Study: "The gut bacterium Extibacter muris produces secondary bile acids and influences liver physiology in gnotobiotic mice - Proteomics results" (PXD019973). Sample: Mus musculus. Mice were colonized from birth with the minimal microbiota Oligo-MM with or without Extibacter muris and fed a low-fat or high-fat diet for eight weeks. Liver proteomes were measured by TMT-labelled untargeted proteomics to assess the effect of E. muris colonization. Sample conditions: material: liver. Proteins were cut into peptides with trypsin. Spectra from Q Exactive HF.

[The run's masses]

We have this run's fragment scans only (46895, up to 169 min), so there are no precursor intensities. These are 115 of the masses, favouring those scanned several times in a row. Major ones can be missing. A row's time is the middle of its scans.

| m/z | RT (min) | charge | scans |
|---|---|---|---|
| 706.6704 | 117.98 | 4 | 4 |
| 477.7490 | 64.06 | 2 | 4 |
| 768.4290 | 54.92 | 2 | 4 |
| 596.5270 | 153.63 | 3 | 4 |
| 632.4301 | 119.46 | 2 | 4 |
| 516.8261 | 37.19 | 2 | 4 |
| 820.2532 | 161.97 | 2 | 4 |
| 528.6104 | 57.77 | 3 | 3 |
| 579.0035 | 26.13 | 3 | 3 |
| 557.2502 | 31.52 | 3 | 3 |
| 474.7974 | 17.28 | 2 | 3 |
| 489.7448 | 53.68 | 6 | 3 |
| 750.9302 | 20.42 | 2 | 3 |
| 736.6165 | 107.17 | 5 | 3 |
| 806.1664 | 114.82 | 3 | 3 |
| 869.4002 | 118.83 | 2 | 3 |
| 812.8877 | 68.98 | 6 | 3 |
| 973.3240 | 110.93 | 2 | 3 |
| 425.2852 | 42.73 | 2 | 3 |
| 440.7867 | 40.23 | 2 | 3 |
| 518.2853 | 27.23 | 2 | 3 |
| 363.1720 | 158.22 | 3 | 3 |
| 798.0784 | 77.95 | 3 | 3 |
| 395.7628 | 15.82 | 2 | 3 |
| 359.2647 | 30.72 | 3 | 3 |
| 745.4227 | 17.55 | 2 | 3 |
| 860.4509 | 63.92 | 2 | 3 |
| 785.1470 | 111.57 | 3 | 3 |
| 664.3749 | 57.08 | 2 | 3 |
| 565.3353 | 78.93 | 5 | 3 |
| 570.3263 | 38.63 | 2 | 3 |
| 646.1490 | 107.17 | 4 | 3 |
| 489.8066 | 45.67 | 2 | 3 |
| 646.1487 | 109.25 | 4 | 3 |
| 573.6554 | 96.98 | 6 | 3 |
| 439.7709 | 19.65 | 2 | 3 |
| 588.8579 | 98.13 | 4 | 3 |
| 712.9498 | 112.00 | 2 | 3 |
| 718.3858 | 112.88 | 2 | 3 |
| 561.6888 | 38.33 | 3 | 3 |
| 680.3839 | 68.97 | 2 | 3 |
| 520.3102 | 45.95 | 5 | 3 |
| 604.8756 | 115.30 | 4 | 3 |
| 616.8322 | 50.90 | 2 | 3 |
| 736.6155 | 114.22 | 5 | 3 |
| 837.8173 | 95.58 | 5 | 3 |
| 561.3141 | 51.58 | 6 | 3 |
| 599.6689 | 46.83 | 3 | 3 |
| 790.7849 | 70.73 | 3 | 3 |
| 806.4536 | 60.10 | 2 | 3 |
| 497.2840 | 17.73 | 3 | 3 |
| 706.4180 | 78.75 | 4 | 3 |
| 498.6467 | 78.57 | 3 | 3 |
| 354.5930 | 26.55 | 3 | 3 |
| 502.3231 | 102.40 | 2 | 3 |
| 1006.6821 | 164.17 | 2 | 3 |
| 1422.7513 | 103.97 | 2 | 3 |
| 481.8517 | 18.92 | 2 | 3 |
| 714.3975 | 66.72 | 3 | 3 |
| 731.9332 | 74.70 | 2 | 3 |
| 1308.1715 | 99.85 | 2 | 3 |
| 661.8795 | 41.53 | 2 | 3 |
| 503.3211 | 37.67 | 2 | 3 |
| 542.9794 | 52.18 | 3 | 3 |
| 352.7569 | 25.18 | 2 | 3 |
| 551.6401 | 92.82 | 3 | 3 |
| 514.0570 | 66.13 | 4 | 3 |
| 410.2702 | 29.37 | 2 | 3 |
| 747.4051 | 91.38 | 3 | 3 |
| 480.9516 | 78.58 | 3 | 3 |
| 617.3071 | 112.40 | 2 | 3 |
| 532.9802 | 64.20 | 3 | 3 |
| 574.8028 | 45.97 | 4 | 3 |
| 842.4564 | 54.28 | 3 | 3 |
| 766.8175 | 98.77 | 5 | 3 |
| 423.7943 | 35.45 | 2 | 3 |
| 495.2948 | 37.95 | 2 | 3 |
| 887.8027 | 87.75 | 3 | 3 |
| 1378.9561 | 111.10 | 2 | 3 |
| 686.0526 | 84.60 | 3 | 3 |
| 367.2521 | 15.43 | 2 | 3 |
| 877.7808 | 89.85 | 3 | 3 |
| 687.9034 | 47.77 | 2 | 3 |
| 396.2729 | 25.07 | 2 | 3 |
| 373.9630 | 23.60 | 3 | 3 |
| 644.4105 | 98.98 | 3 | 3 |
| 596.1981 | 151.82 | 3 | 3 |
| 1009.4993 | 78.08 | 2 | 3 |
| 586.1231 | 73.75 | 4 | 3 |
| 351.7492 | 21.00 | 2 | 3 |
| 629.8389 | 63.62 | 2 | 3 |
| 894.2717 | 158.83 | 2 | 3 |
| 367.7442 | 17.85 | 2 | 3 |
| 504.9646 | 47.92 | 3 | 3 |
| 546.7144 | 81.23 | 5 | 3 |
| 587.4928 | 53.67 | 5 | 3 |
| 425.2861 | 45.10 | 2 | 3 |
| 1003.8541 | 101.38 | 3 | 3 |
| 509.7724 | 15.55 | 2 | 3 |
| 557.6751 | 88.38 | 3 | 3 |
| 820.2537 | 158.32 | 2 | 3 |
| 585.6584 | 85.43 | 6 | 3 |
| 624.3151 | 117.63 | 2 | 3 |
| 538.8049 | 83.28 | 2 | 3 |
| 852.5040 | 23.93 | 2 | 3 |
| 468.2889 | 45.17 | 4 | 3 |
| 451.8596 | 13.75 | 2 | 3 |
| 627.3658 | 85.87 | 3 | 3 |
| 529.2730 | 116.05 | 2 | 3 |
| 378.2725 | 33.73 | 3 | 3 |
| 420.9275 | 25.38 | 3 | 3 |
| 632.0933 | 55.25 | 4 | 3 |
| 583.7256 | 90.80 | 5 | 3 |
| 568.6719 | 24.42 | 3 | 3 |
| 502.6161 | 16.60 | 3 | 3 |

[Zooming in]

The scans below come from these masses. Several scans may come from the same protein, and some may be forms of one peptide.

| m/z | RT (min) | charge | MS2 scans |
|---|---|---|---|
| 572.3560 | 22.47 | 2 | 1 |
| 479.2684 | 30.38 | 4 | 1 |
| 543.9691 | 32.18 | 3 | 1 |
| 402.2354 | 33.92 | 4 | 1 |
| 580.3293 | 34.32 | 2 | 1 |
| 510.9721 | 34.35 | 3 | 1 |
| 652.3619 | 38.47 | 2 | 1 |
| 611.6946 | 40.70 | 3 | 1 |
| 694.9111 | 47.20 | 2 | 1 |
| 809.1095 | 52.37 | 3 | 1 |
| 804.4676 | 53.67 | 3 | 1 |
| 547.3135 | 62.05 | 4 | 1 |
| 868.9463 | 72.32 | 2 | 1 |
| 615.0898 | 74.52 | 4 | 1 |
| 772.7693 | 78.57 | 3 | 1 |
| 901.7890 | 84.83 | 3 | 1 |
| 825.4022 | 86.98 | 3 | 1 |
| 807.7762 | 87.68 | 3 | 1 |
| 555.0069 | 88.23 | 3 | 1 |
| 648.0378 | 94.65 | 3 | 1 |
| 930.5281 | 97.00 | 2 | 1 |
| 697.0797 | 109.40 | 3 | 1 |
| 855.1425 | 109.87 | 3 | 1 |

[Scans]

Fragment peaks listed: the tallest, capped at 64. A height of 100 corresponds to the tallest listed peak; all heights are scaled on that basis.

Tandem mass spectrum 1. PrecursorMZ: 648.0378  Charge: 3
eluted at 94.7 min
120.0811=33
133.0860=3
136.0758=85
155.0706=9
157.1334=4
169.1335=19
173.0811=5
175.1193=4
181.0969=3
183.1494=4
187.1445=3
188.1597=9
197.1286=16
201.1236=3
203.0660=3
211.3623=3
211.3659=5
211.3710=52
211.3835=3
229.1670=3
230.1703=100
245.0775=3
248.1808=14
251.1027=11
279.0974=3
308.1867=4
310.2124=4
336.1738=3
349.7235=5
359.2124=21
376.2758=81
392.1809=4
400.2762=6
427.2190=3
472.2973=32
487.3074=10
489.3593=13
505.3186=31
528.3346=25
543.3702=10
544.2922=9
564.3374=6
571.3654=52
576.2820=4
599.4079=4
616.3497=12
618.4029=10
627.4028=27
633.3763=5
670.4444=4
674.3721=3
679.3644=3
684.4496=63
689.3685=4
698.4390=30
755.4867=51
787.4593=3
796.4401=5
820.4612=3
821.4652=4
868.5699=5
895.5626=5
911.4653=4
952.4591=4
Annotation: 136.0758 = immonium Y, 230.1703 = tag ion, 251.1027 = YD-CO internal, 279.0974 = YD internal, 308.1867 = y3-H2O++, 359.2124 = b1, 376.2758 = y1, 392.1809 = LYD internal, 472.2973 = b2, 487.3074 = y2-H2O, 505.3186 = y2, 543.3702 = a3, 571.3654 = b3, 616.3497 = y3-NH3, 633.3763 = y3, 684.4496 = b4, 755.4867 = b5, 796.4401 = y4, 868.5699 = b6, 911.4653 = y5
Suggested sequence: [+229.1629]-ELVLALYDYQEK[+229.1629]
How sure: 99%

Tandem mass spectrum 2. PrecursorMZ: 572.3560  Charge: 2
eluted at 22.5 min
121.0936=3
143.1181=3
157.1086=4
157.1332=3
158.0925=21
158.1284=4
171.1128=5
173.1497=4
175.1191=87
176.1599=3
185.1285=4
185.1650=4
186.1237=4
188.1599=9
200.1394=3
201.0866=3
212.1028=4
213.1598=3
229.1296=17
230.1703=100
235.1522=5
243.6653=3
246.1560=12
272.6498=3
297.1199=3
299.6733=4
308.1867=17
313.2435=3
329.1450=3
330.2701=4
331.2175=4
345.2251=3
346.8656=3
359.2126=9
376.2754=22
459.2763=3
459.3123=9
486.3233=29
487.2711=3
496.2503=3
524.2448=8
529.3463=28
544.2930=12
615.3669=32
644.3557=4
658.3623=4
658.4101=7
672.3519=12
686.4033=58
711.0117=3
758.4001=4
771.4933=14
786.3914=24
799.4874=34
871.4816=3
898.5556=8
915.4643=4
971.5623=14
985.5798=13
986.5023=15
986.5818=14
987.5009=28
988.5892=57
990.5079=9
Annotation: 157.1086 = y1-H2O, 158.0925 = y1-NH3, 175.1191 = y1, 229.1296 = y2-NH3, 230.1703 = tag ion, 246.1560 = y2, 329.1450 = QEA internal, 330.2701 = a1, 345.2251 = y3, 486.3233 = b2, 529.3463 = y5, 615.3669 = b3, 658.4101 = a4, 686.4033 = b4, 771.4933 = a5, 799.4874 = b5, 898.5556 = b6
Suggested sequence: K[+229.1629]QEALVAR
How sure: 65%
Close rivals: [+229.1629]-KQEALVAR 10%; something unlisted 25%
Localization is not certain.

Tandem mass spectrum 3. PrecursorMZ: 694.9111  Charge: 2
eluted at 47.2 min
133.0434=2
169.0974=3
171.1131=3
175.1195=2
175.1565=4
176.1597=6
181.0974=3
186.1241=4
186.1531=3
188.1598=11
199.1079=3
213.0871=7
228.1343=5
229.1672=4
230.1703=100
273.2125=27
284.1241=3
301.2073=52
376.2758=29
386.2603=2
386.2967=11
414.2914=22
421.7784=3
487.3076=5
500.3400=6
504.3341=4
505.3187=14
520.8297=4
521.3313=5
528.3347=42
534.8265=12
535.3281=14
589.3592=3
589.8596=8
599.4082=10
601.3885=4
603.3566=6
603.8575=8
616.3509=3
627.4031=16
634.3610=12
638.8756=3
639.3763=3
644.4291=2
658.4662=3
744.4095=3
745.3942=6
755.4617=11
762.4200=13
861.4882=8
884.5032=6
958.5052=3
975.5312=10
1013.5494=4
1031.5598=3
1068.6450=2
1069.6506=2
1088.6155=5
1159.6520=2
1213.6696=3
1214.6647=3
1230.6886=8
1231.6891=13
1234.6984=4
Annotation: 228.1343 = IN internal, 230.1703 = tag ion, 273.2125 = a1, 301.2073 = b1, 376.2758 = y1, 386.2967 = a2, 414.2914 = b2, 487.3076 = y2-H2O, 500.3400 = a3, 505.3187 = y2, 528.3347 = b3, 599.4082 = a4, 616.3509 = y3-H2O, 627.4031 = b4, 634.3610 = y3, 744.4095 = y4-H2O, 745.3942 = y4-NH3, 755.4617 = b5, 762.4200 = y4, 861.4882 = y5, 884.5032 = b6, 958.5052 = y6-NH3, 975.5312 = y6, 1013.5494 = b7, 1088.6155 = y7
Suggested sequence: [+229.1629]-AINVQEEK[+229.1629]
How sure: 99%

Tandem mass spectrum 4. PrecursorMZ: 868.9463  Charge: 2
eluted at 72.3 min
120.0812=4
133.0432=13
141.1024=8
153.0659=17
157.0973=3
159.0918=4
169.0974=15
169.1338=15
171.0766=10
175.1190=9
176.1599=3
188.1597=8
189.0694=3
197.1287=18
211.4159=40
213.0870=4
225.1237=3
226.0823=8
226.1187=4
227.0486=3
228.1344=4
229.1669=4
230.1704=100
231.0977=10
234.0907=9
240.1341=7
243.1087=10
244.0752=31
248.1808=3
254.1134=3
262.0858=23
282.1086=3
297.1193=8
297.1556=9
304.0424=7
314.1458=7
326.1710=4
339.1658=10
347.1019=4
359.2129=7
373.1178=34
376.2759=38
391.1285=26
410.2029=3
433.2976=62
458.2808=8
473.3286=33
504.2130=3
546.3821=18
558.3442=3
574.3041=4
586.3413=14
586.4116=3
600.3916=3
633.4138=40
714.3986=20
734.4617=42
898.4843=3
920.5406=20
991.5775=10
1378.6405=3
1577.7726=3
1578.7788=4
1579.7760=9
Annotation: 133.0432 = a1, 159.0918 = immonium W, 213.0870 = TE-H2O internal, 228.1344 = LN internal, 230.1704 = tag ion, 231.0977 = TE internal, 234.0907 = a2, 243.1087 = NQ internal, 244.0752 = b2-H2O, 262.0858 = b2, 314.1458 = NQA internal, 373.1178 = b3-H2O, 376.2759 = y1, 391.1285 = b3, 433.2976 = y2, 504.2130 = b4, 546.3821 = y3, 633.4138 = y4, 734.4617 = y5, 920.5406 = y6, 991.5775 = y7
Suggested sequence: C[+57.0215]TELNQAWTSLGK[+229.1629]
How sure: 99%

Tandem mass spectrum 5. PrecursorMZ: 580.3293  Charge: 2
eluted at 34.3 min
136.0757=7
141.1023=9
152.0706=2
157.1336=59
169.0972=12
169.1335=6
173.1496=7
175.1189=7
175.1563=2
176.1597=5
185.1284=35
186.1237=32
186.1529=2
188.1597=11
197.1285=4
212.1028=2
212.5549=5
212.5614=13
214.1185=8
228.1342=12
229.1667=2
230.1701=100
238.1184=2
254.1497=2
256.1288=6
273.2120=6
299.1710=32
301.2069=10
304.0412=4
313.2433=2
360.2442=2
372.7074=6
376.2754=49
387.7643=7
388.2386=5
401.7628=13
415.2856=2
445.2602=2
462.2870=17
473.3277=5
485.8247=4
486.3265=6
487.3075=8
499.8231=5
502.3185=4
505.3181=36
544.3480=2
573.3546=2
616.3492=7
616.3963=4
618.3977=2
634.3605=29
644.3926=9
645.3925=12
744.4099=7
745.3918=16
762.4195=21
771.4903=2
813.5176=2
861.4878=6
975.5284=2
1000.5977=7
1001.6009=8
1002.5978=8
Against scan 3, this peptide measures about 229.16 Da lighter. The peaks in common include scan 3's y1, y2, y3, y4, y5 and y6. Shifted by that mass: scan 3's b2 to 185.1284, b3 to 299.1710.
Annotation: 157.1336 = a2, 185.1284 = b2, 186.1237 = NV-CO internal, 214.1185 = NV internal, 228.1342 = IN internal, 230.1701 = tag ion, 299.1710 = b3, 372.7074 = y4-H2O++, 376.2754 = y1, 487.3075 = y2-H2O, 505.3181 = y2, 616.3492 = y3-H2O, 634.3605 = y3, 744.4099 = y4-H2O, 745.3918 = y4-NH3, 762.4195 = y4, 861.4878 = y5, 975.5284 = y6
Suggested sequence: AINVQEEK[+229.1629]
How sure: 99%

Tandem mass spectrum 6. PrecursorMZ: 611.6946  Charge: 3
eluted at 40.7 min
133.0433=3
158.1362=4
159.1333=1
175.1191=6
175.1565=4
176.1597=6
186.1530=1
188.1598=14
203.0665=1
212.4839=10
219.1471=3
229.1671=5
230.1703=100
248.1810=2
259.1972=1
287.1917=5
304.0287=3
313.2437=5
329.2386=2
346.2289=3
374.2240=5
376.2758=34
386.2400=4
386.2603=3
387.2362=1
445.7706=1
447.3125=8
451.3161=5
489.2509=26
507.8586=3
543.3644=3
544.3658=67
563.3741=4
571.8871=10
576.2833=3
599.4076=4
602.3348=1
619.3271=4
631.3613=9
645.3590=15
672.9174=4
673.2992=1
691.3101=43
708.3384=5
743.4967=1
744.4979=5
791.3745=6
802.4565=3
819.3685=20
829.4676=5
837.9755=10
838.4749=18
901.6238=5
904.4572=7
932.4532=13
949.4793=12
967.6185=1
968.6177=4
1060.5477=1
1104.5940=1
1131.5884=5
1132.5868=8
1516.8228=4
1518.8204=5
Annotation: 203.0665 = SD internal, 230.1703 = tag ion, 259.1972 = a1, 287.1917 = b1, 346.2289 = a2, 374.2240 = b2, 376.2758 = y1, 447.3125 = y2, 451.3161 = y4++, 489.2509 = b3, 507.8586 = y5++, 544.3658 = y3, 563.3741 = y6-NH3++, 571.8871 = y6++, 576.2833 = b4, 599.4076 = QLK[+229.1629] internal, 645.3590 = b8++, 672.9174 = y8++, 673.2992 = b5-H2O, 691.3101 = b5, 791.3745 = a6, 819.3685 = b6, 901.6238 = y4, 904.4572 = a7, 932.4532 = b7
Suggested sequence: [+229.1629]-GSDSDQLK[+229.1629]PAK[+229.1629]
How sure: 99%

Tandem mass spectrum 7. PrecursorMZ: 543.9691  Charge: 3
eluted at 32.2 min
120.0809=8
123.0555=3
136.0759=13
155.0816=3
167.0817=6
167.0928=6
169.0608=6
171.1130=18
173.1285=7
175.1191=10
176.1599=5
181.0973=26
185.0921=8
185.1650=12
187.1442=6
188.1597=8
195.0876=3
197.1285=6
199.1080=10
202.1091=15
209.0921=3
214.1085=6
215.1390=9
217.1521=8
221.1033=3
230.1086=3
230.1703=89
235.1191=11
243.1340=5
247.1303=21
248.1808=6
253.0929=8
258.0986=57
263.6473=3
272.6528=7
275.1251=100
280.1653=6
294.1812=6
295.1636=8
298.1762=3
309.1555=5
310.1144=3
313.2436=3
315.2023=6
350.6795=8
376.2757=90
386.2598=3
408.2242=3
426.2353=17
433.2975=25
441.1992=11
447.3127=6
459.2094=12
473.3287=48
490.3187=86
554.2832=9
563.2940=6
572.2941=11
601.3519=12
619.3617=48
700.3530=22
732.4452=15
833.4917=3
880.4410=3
Annotation: 167.0817 = PS-H2O internal, 171.1130 = PT-CO internal, 181.0973 = PT-H2O internal, 185.0921 = PS internal, 187.1442 = TL-CO internal, 197.1285 = TL-H2O internal, 199.1080 = PT internal, 215.1390 = TL internal, 217.1521 = y2++, 221.1033 = b4-H2O++, 230.1086 = b4++, 230.1703 = tag ion, 235.1191 = HP internal, 243.1340 = LE internal, 247.1303 = a2, 275.1251 = b2, 280.1653 = PSI-H2O internal, 298.1762 = PSI internal, 350.6795 = b6++, 376.2757 = y1, 426.2353 = PSIQ internal, 433.2975 = y2, 441.1992 = b4-H2O, 459.2094 = b4, 490.3187 = y3, 554.2832 = b5-H2O, 572.2941 = b5, 601.3519 = y4-H2O, 619.3617 = y4, 700.3530 = b6, 732.4452 = y5, 833.4917 = y6, 880.4410 = b8-H2O
Suggested sequence: HHPSIQPTLEGGK[+229.1629]
How sure: 99%

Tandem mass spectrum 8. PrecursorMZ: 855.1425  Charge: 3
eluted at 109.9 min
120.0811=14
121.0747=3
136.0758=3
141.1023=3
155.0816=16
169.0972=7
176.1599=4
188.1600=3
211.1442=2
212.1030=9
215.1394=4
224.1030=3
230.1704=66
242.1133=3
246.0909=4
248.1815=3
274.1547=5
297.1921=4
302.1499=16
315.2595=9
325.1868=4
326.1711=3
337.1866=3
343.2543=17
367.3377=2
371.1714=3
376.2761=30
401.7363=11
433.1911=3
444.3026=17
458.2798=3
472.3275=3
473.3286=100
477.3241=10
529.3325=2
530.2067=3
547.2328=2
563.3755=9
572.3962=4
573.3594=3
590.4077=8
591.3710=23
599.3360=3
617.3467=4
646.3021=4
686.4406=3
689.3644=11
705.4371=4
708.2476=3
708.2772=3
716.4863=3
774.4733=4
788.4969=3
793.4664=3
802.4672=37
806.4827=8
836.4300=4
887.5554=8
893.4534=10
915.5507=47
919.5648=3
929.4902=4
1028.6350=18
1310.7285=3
Annotation: 120.0811 = immonium F, 155.0816 = PG internal, 212.1030 = PGG internal, 224.1030 = SPG-H2O internal, 230.1704 = tag ion, 242.1133 = SPG internal, 246.0909 = MN internal, 302.1499 = FPG internal, 315.2595 = a1, 325.1868 = PGGL internal, 343.2543 = b1, 376.2761 = y1, 433.1911 = PGFM internal, 444.3026 = b2, 473.3286 = y2, 547.2328 = PGFMN internal, 563.3755 = a3, 572.3962 = y3, 573.3594 = b3-H2O, 591.3710 = b3, 646.3021 = PGFMNV internal, 686.4406 = y4, 774.4733 = a6, 802.4672 = b6, 887.5554 = a7, 915.5507 = b7, 1028.6350 = b8
Suggested sequence: [+229.1629]-LTFPGGLLIGC[+57.0215]SPGFMNVPK[+229.1629]
How sure: 99%

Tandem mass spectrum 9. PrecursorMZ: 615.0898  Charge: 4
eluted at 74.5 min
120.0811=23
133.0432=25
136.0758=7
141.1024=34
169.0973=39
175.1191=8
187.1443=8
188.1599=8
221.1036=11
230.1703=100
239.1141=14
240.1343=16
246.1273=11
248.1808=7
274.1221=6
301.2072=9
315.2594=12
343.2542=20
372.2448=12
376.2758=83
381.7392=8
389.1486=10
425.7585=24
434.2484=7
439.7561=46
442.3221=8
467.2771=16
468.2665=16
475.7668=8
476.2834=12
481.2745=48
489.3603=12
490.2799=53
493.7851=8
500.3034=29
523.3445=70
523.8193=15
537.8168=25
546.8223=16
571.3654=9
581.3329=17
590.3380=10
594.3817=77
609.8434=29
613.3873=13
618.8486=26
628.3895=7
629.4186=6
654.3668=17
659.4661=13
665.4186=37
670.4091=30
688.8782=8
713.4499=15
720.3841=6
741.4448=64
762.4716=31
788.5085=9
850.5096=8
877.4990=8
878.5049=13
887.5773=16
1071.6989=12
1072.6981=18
Annotation: 120.0811 = immonium F, 133.0432 = immonium C(cam), 141.1024 = PA-CO internal, 169.0973 = PA internal, 221.1036 = HT-H2O internal, 230.1703 = tag ion, 239.1141 = HT internal, 240.1343 = PAA internal, 246.1273 = C[+57.0215]L-CO internal, 274.1221 = C[+57.0215]L internal, 301.2072 = b1, 372.2448 = b2, 376.2758 = y1, 381.7392 = y5++, 389.1486 = C[+57.0215]LD internal, 439.7561 = b7++, 481.2745 = b8-H2O++, 490.2799 = b8++, 500.3034 = b3, 523.3445 = y2, 537.8168 = b9-H2O++, 546.8223 = b9++, 581.3329 = b10-H2O++, 590.3380 = b10++, 594.3817 = y3, 609.8434 = b11-H2O++, 613.3873 = b4, 618.8486 = b11++, 654.3668 = b12++, 665.4186 = y4, 670.4091 = b5, 713.4499 = a6, 741.4448 = b6, 762.4716 = y5, 850.5096 = a7, 877.4990 = y6, 878.5049 = b7
Suggested sequence: [+229.1629]-AAQIGAHTLSGAC[+57.0215]LDPAAFK[+229.1629]
How sure: 99%
Looks chimeric with: [+229.1629]-IVEGILK[+229.1629], charge 2, m/z 615.42; its peaks: 442.3221 = b2, 489.3603 = y2, 571.3654 = b3, 628.3895 = b4, 659.4661 = y4, 788.5085 = y5, 887.5773 = y6

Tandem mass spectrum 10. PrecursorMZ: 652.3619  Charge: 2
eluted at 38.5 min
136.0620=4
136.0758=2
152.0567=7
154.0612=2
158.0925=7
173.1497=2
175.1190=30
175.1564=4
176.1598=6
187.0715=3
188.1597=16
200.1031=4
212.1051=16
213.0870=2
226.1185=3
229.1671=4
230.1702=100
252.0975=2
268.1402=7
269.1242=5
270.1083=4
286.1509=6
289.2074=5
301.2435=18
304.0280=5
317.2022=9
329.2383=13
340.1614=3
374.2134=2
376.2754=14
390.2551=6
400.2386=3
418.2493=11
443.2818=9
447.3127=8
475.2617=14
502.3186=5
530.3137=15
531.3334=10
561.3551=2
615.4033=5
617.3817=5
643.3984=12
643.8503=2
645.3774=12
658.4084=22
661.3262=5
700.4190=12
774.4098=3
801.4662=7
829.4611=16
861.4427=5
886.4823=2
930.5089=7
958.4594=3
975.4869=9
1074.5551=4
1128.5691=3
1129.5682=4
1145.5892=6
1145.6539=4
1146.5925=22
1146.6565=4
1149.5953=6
Annotation: 158.0925 = y1-NH3, 175.1190 = y1, 230.1702 = tag ion, 286.1509 = y2-NH3, 301.2435 = a1, 329.2383 = b1, 374.2134 = y3, 443.2818 = b2, 475.2617 = y4, 502.3186 = a3, 530.3137 = b3, 615.4033 = a4, 643.3984 = b4, 643.8503 = parent-NH3++, 661.3262 = y6, 700.4190 = b5, 774.4098 = y7, 801.4662 = a6, 829.4611 = b6, 861.4427 = y8, 930.5089 = b7, 958.4594 = y9-NH3, 975.4869 = y9
Suggested sequence: [+229.1629]-VNSLGETAQR
How sure: 99%

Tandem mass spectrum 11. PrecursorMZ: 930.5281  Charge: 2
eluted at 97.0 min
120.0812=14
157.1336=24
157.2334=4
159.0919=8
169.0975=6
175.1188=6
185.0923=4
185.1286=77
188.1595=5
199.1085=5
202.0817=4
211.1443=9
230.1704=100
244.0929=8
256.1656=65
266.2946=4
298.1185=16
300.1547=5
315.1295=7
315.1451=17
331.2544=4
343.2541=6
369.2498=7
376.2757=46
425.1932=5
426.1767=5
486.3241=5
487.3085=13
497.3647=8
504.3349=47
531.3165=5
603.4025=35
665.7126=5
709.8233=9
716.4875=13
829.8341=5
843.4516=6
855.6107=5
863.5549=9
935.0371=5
Annotation: 120.0812 = immonium F, 157.1336 = a2, 159.0919 = immonium W, 185.1286 = b2, 230.1704 = tag ion, 244.0929 = DQ internal, 256.1656 = b3, 300.1547 = LAD internal, 315.1295 = ADQ internal, 315.1451 = QW internal, 369.2498 = b4, 376.2757 = y1, 486.3241 = y2-H2O, 487.3085 = y2-NH3, 504.3349 = y2, 603.4025 = y3, 716.4875 = y4, 863.5549 = y5
Suggested sequence: LAALADQWQFLVQK[+229.1629]
How sure: 90%

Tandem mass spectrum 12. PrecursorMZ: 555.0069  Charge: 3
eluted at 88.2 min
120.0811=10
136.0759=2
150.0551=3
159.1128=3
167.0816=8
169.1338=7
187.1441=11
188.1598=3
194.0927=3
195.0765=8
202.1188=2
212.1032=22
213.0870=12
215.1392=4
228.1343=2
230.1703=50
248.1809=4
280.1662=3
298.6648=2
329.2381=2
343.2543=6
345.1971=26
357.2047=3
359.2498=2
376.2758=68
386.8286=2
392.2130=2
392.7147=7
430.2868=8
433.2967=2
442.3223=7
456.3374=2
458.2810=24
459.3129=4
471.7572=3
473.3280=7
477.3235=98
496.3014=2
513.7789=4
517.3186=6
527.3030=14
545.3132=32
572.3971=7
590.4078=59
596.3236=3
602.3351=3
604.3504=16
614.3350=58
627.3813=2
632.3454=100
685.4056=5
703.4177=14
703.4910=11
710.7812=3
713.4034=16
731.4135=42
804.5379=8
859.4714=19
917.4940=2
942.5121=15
Annotation: 187.1441 = TL-CO internal, 215.1392 = TL internal, 228.1343 = VQ internal, 230.1703 = tag ion, 345.1971 = b1, 359.2498 = y1-NH3, 376.2758 = y1, 430.2868 = a2, 458.2810 = b2, 459.3129 = y2-H2O, 477.3235 = y2, 517.3186 = a3, 527.3030 = b3-H2O, 545.3132 = b3, 572.3971 = y3-H2O, 590.4078 = y3, 604.3504 = a4, 614.3350 = b4-H2O, 632.3454 = b4, 703.4177 = a5, 703.4910 = y4, 713.4034 = b5-H2O, 731.4135 = b5, 804.5379 = y5, 859.4714 = b6, 942.5121 = b7-H2O
Suggested sequence: [+229.1629]-DLSSVQTLLTK[+229.1629]
How sure: 99%

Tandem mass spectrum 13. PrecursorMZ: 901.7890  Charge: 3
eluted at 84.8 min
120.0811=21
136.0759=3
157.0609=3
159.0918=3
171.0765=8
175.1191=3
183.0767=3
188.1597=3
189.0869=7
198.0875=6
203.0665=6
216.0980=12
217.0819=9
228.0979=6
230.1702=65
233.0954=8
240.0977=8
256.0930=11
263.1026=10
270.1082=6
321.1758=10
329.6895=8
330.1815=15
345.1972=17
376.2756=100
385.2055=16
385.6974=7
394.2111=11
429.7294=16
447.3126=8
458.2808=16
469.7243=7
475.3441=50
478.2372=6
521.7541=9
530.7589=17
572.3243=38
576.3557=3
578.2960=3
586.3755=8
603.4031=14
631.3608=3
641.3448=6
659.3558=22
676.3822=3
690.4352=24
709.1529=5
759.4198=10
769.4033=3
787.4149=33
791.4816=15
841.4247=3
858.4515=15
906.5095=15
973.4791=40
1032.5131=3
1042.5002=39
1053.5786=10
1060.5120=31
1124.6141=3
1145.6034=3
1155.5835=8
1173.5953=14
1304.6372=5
Annotation: 120.0811 = immonium F, 171.0765 = TS-H2O internal, 189.0869 = TS internal, 198.0875 = SQ-H2O internal, 203.0665 = DS internal, 216.0980 = SQ internal, 217.0819 = DT internal, 230.1702 = tag ion, 233.0954 = MT internal, 263.1026 = FD internal, 345.1972 = b1, 376.2756 = y1, 458.2808 = b2, 475.3441 = y2, 572.3243 = b3, 586.3755 = y3-NH3, 603.4031 = y3, 631.3608 = a4, 641.3448 = b4-H2O, 659.3558 = b4, 690.4352 = y4, 759.4198 = a5, 769.4033 = b5-H2O, 787.4149 = b5, 791.4816 = y5, 841.4247 = b6-NH3, 858.4515 = b6, 906.5095 = y6, 973.4791 = b7, 1032.5131 = a8, 1042.5002 = b8-H2O, 1053.5786 = y7, 1060.5120 = b8, 1124.6141 = y8, 1145.6034 = a9, 1155.5835 = b9-H2O, 1173.5953 = b9, 1304.6372 = b10
Suggested sequence: [+229.1629]-DLNSQADSLMTSSAFDTSQVK[+229.1629]
How sure: 99%

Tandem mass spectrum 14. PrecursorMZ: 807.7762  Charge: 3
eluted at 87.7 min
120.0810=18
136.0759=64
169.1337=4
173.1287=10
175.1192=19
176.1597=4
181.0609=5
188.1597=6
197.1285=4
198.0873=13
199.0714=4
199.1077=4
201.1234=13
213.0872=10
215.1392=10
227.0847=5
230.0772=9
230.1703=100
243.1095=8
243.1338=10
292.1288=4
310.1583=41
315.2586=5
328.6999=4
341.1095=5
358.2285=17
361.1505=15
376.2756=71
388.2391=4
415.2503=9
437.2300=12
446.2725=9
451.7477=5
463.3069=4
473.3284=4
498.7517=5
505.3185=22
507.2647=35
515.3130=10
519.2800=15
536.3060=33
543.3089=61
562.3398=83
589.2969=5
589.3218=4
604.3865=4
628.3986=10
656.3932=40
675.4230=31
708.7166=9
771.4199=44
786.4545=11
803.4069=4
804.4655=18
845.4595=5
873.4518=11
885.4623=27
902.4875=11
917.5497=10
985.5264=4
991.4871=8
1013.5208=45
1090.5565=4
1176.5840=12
Annotation: 136.0759 = immonium Y, 173.1287 = SL-CO internal, 201.1234 = SL internal, 215.1392 = LE-CO internal, 230.0772 = DN internal, 230.1703 = tag ion, 243.1095 = NQ internal, 243.1338 = LE internal, 292.1288 = QY internal, 358.2285 = b1, 376.2756 = y1, 415.2503 = b2, 505.3185 = y2, 515.3130 = a3, 543.3089 = b3, 562.3398 = y3, 628.3986 = a4, 656.3932 = b4, 675.4230 = y4, 771.4199 = b5, 786.4545 = y5-H2O, 804.4655 = y5, 885.4623 = b6, 917.5497 = y6, 985.5264 = a7, 1013.5208 = b7, 1176.5840 = b8
Suggested sequence: [+229.1629]-QGQIDNQYQSLLELGEK[+229.1629]
How sure: 99%

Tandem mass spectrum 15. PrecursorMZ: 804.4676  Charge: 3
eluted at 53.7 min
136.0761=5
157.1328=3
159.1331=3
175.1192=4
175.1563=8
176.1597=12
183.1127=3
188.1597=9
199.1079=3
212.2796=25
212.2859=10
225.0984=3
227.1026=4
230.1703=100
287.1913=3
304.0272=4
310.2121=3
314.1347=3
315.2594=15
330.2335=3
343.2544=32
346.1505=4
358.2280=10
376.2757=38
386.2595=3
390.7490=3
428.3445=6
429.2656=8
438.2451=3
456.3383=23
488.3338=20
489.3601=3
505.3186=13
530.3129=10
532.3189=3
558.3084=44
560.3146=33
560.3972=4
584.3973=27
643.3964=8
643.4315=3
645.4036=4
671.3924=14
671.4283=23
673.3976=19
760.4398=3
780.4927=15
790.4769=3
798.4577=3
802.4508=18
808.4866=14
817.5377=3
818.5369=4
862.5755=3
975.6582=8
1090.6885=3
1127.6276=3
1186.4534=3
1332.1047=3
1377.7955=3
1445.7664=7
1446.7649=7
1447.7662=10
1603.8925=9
Annotation: 230.1703 = tag ion, 314.1347 = PES internal, 315.2594 = a1, 343.2544 = b1, 376.2757 = y1, 428.3445 = a2, 456.3383 = b2, 488.3338 = y4++, 505.3186 = y2, 584.3973 = b3, 643.4315 = a4, 671.4283 = b4, 780.4927 = a5, 790.4769 = b5-H2O, 798.4577 = parent-H2O+++, 802.4508 = y10++, 808.4866 = b5, 862.5755 = y3, 975.6582 = y4, 1090.6885 = y5, 1377.7955 = y8, 1603.8925 = y10
Suggested sequence: [+229.1629]-LIQSHPESAEDLK[+229.1629]EK[+229.1629]
How sure: 90%

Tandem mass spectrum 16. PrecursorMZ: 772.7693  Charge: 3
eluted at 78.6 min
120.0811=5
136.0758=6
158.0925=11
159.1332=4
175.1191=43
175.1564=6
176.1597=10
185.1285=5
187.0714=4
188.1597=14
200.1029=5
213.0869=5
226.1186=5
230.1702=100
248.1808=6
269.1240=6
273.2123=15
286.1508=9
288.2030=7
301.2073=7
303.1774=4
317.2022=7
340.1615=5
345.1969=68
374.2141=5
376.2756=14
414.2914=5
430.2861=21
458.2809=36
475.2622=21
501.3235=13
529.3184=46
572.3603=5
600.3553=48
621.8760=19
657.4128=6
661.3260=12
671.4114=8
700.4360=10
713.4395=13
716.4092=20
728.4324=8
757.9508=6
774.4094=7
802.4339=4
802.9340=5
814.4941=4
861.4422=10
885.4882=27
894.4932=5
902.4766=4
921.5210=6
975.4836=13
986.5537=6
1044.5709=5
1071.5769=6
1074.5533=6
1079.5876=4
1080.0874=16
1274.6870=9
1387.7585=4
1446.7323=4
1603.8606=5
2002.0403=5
Relative to scan 10, the neutral mass is about 1012.58 Da heavier. Recurring here: scan 10's y1, y3, y4, y6, y7, y8 and y9.
Annotation: 158.0925 = y1-NH3, 175.1191 = y1, 185.1285 = LA internal, 187.0714 = GE internal, 200.1029 = AQ internal, 230.1702 = tag ion, 286.1508 = y2-NH3, 303.1774 = y2, 317.2022 = a1, 345.1969 = b1, 374.2141 = y3, 430.2861 = a2, 458.2809 = b2, 475.2622 = y4, 501.3235 = a3, 529.3184 = b3, 572.3603 = a4, 600.3553 = b4, 621.8760 = b8++, 661.3260 = y6, 671.4114 = b9++, 713.4395 = b5, 716.4092 = y11++, 728.4324 = b10++, 774.4094 = y7, 802.4339 = y13++, 802.9340 = y13++ isotope, 861.4422 = y8, 885.4882 = b7, 894.4932 = y15++, 921.5210 = b14++, 975.4836 = y9, 986.5537 = y17++, 1074.5533 = y10, 1603.8606 = y13
Suggested sequence: [+229.1629]-DLAALGDK[+229.1629]VNSLGETAQR
How sure: 99%

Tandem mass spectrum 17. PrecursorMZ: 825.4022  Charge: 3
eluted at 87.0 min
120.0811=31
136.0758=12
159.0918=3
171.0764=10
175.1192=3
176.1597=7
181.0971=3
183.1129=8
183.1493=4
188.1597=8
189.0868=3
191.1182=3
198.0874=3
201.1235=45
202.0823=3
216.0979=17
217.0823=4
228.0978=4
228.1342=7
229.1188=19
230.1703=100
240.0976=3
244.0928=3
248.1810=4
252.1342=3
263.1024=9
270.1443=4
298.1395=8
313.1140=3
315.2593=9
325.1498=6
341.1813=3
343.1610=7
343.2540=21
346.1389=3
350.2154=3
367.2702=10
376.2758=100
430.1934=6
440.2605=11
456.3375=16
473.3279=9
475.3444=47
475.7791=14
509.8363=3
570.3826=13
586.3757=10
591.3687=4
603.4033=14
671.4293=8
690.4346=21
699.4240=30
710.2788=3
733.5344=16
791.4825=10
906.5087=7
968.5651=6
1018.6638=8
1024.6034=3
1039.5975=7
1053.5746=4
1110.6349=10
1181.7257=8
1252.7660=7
Relative to scan 13, the neutral mass is about 229.16 Da lighter. Shared peaks include scan 13's y1, y2, y3, y4, y5, y6 and y7. Shifted by that mass: scan 13's b2 to 229.1188, b3 to 343.1610, b4 to 430.1934.
Annotation: 120.0811 = immonium F, 171.0764 = TS-H2O internal, 189.0868 = TS internal, 198.0874 = SQ-H2O internal, 201.1235 = a2, 202.0823 = NS internal, 216.0979 = SQ internal, 217.0823 = DT internal, 228.1342 = LN internal, 229.1188 = b2, 230.1703 = tag ion, 263.1024 = FD internal, 325.1498 = b3-H2O, 343.1610 = b3, 376.2758 = y1, 430.1934 = b4, 475.3444 = y2, 586.3757 = y3-NH3, 603.4033 = y3, 690.4346 = y4, 791.4825 = y5, 906.5087 = y6, 1053.5746 = y7
Suggested sequence: DLNSQADSLMTSSAFDTSQVK[+229.1629]
How sure: 99%

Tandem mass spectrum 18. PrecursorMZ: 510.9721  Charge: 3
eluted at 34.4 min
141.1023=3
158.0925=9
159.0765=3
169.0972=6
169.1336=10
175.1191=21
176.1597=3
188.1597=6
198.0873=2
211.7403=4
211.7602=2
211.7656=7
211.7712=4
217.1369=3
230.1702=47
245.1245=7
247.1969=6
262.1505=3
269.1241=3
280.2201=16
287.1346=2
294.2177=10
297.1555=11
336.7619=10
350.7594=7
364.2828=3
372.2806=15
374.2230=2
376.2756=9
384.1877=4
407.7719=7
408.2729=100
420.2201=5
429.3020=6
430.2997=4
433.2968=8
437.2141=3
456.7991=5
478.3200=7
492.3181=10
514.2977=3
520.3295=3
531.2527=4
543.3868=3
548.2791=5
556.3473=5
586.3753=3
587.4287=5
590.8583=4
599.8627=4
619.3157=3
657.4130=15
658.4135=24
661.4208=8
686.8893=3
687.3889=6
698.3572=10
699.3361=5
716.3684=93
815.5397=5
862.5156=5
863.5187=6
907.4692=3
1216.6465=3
Annotation: 141.1023 = PA-CO internal, 158.0925 = y1-NH3, 159.0765 = SA internal, 169.0972 = PA internal, 175.1191 = y1, 230.1702 = tag ion, 245.1245 = y2-NH3, 262.1505 = y2, 269.1241 = AQS-H2O internal, 287.1346 = AQS internal, 294.2177 = b1++, 297.1555 = PAQ internal, 350.7594 = b2++, 384.1877 = PAQS internal, 408.2729 = b3++, 420.2201 = y4, 456.7991 = b4++, 492.3181 = b5++, 531.2527 = y5-NH3, 548.2791 = y5, 556.3473 = b6++, 587.4287 = b1, 590.8583 = b7-H2O++, 599.8627 = b7++, 619.3157 = y6, 698.3572 = y7-H2O, 699.3361 = y7-NH3, 716.3684 = y7, 815.5397 = b3
Suggested sequence: [+229.1629]-K[+229.1629]LDPAQSASR
How sure: 99%

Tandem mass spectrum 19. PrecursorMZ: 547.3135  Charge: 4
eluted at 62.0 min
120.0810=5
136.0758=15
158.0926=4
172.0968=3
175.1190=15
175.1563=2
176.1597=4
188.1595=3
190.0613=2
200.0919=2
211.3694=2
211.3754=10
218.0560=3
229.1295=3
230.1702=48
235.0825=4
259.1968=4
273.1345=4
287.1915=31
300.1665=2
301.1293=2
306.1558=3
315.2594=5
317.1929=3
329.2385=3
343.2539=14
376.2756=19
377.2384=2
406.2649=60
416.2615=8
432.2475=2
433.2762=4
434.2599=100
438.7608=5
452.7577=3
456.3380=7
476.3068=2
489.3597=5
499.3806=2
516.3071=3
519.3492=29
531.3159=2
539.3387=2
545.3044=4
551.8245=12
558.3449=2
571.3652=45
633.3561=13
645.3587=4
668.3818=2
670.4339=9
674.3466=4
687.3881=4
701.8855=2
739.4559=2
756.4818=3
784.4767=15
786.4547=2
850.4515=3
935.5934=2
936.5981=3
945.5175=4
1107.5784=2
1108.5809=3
Annotation: 136.0758 = immonium Y, 158.0926 = y1-NH3, 175.1190 = y1, 229.1295 = y2-NH3, 230.1702 = tag ion, 300.1665 = y3-NH3, 315.2594 = a1, 317.1929 = y3, 343.2539 = b1, 416.2615 = y4, 452.7577 = b6-NH3++, 456.3380 = b2, 516.3071 = y7++, 545.3044 = y5, 551.8245 = y8++, 558.3449 = AK[+229.1629]E internal, 571.3652 = b3, 633.3561 = y9++, 670.4339 = b4, 674.3466 = y6, 687.3881 = AK[+229.1629]EE internal, 701.8855 = y10++, 756.4818 = a5, 784.4767 = b5
Suggested sequence: [+229.1629]-LIDVNHYAK[+229.1629]EEVAAR
How sure: 99%

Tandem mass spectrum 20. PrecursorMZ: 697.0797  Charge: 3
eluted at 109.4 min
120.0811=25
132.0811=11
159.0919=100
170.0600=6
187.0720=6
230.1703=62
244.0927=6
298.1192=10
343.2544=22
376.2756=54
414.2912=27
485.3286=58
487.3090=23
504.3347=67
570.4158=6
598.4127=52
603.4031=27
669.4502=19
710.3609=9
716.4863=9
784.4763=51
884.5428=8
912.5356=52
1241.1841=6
Against scan 11, this peptide measures about 229.18 Da heavier. Shared peaks include scan 11's y1, y2, y3 and y4. Moved by the same mass: that scan's b3 to 485.3286, b4 to 598.4127.
Annotation: 120.0811 = immonium F, 159.0919 = immonium W, 187.0720 = AD internal, 230.1703 = tag ion, 244.0927 = DQ internal, 343.2544 = b1, 376.2756 = y1, 414.2912 = b2, 485.3286 = b3, 487.3090 = y2-NH3, 504.3347 = y2, 570.4158 = a4, 598.4127 = b4, 603.4031 = y3, 669.4502 = b5, 716.4863 = y4, 784.4763 = b6, 884.5428 = a7, 912.5356 = b7
Suggested sequence: [+229.1629]-LAALADQWQFLVQK[+229.1629]
How sure: 99%

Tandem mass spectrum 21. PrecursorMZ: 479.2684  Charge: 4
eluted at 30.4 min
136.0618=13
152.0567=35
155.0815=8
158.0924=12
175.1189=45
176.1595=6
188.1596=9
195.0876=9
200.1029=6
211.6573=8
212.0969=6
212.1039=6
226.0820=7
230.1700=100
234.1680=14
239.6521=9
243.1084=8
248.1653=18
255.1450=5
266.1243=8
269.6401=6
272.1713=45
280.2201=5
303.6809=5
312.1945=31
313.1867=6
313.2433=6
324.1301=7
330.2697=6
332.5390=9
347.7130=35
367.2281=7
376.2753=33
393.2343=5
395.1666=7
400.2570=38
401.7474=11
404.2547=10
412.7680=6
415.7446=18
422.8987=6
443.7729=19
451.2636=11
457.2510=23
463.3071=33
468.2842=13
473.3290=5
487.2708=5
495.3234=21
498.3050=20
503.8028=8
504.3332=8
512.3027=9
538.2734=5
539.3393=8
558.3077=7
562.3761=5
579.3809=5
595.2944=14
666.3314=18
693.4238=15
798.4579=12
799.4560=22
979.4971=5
Annotation: 158.0924 = y1-NH3, 175.1189 = y1, 230.1700 = tag ion, 239.6521 = b2-NH3++, 248.1653 = b2++, 255.1450 = y2-NH3, 266.1243 = AGH internal, 269.6401 = y4++, 272.1713 = y2, 303.6809 = b3-NH3++, 312.1945 = b3++, 313.1867 = QAL internal, 324.1301 = GHE internal, 330.2697 = a1, 347.7130 = b4++, 395.1666 = AGHE internal, 404.2547 = b5++, 468.2842 = b6++, 495.3234 = b2, 503.8028 = b7++, 538.2734 = y4, 595.2944 = y5, 666.3314 = y6, 979.4971 = y9
Suggested sequence: [+229.1629]-KHQALQAEIAGHEPR
How sure: 95%

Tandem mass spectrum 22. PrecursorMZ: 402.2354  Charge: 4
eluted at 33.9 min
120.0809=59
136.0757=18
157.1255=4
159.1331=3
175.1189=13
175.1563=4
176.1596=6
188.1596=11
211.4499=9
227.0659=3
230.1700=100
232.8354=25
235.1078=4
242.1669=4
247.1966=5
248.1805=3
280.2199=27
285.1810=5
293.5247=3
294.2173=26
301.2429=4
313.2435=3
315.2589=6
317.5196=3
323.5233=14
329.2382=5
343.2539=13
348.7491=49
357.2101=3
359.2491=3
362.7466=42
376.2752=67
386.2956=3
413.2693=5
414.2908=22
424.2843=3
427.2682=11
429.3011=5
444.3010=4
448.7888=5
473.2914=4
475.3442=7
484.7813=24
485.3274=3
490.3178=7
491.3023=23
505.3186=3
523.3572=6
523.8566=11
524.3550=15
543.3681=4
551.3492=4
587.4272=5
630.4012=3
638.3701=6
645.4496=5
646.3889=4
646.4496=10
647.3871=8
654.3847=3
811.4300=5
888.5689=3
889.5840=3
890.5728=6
Annotation: 120.0809 = immonium F, 230.1700 = tag ion, 242.1669 = b2+++, 285.1810 = b3+++, 294.2173 = b1++, 323.5233 = b4+++, 359.2491 = y1-NH3, 362.7466 = b2++, 376.2752 = y1, 427.2682 = b3++, 473.2914 = y2-H2O, 484.7813 = b4++, 491.3023 = y2, 587.4272 = b1, 638.3701 = y3
Suggested sequence: [+229.1629]-K[+229.1629]HEDFDK[+229.1629]
How sure: 99%

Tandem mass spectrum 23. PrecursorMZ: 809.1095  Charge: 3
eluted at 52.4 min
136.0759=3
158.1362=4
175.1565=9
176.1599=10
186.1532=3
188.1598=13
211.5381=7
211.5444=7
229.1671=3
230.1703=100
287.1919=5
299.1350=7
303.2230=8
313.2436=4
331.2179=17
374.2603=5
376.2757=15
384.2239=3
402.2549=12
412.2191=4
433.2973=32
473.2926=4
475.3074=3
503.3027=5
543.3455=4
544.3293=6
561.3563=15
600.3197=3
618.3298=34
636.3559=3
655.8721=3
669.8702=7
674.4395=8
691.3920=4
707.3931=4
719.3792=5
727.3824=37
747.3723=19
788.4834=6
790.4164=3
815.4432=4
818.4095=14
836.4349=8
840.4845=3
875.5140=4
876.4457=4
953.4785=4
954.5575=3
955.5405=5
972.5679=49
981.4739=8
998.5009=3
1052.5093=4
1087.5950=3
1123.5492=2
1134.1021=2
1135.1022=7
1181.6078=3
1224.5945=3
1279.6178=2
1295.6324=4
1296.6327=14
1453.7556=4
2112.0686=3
Annotation: 136.0759 = immonium Y, 230.1703 = tag ion, 299.1350 = PSN internal, 303.2230 = a1, 331.2179 = b1, 374.2603 = a2, 376.2757 = y1, 402.2549 = b2, 412.2191 = PSNL internal, 433.2973 = y2, 473.2926 = K[+229.1629]D internal, 475.3074 = a3, 503.3027 = b3, 543.3455 = y3-H2O, 544.3293 = y3-NH3, 561.3563 = y3, 600.3197 = b4-H2O, 618.3298 = b4, 636.3559 = YK[+229.1629]D internal, 669.8702 = b8++, 674.4395 = y4, 707.3931 = AYK[+229.1629]D internal, 719.3792 = a5, 727.3824 = b9++, 747.3723 = b5, 788.4834 = y5, 790.4164 = a6, 818.4095 = b6, 875.5140 = y6, 876.4457 = b12++, 953.4785 = a7, 954.5575 = y7-H2O, 955.5405 = y7-NH3, 972.5679 = y7, 981.4739 = b7, 1087.5950 = y8, 1453.7556 = b9
Suggested sequence: [+229.1629]-TATDEAYK[+229.1629]DPSNLQGK[+229.1629]
How sure: 99%

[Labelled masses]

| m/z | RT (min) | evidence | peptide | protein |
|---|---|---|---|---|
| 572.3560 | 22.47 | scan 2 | K[+229.1629]QEALVAR (uncertain) | Sptan1, if the peptide is right |
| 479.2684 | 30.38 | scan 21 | [+229.1629]-KHQALQAEIAGHEPR | Sptan1 |
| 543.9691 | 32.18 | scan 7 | HHPSIQPTLEGGK[+229.1629] | Etfdh |
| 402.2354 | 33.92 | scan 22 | [+229.1629]-K[+229.1629]HEDFDK[+229.1629] | Sptan1 |
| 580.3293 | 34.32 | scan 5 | AINVQEEK[+229.1629] | Sptan1 |
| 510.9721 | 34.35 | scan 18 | [+229.1629]-K[+229.1629]LDPAQSASR | Sptan1 |
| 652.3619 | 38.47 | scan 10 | [+229.1629]-VNSLGETAQR | Sptan1 |
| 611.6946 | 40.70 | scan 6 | [+229.1629]-GSDSDQLK[+229.1629]PAK[+229.1629] | Etfdh |
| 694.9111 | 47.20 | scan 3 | [+229.1629]-AINVQEEK[+229.1629] | Sptan1 |
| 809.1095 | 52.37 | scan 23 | [+229.1629]-TATDEAYK[+229.1629]DPSNLQGK[+229.1629] | Sptan1 |
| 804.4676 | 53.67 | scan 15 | [+229.1629]-LIQSHPESAEDLK[+229.1629]EK[+229.1629] | Sptan1 |
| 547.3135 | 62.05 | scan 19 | [+229.1629]-LIDVNHYAK[+229.1629]EEVAAR | Sptan1 |
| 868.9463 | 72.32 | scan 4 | C[+57.0215]TELNQAWTSLGK[+229.1629] | Sptan1 |
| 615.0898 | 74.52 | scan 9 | [+229.1629]-AAQIGAHTLSGAC[+57.0215]LDPAAFK[+229.1629] | Etfdh |
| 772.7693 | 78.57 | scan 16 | [+229.1629]-DLAALGDK[+229.1629]VNSLGETAQR | Sptan1 |
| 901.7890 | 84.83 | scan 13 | [+229.1629]-DLNSQADSLMTSSAFDTSQVK[+229.1629] | Sptan1 |
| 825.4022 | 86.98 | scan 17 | DLNSQADSLMTSSAFDTSQVK[+229.1629] | Sptan1 |
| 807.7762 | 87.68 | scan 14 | [+229.1629]-QGQIDNQYQSLLELGEK[+229.1629] | a variant or close relative of Sptan1 |
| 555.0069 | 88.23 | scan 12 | [+229.1629]-DLSSVQTLLTK[+229.1629] | Sptan1 |
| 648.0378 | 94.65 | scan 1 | [+229.1629]-ELVLALYDYQEK[+229.1629] | Sptan1 |
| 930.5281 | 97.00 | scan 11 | LAALADQWQFLVQK[+229.1629] | Sptan1 |
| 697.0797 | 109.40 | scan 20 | [+229.1629]-LAALADQWQFLVQK[+229.1629] | Sptan1 |
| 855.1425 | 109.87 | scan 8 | [+229.1629]-LTFPGGLLIGC[+57.0215]SPGFMNVPK[+229.1629] | Etfdh |

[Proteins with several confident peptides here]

- Scans 1, 3, 4, 5, 10, 11, 12, 13, 14, 15, 16, 17, 18, 19, 20, 21, 22 and 23: 15 peptides of Spectrin alpha chain, non-erythrocytic 1 (Sptan1, P16546) or of its close relatives. Scan 2 may belong here too.
- Scans 6, 7, 8 and 9: 4 peptides of Electron transfer flavoprotein-ubiquinone oxidoreductase, mitochondrial (Etfdh, Q921G7). These scans cover residues 105-124, 344-356, 376-395 and 489-499 of its 616 residues.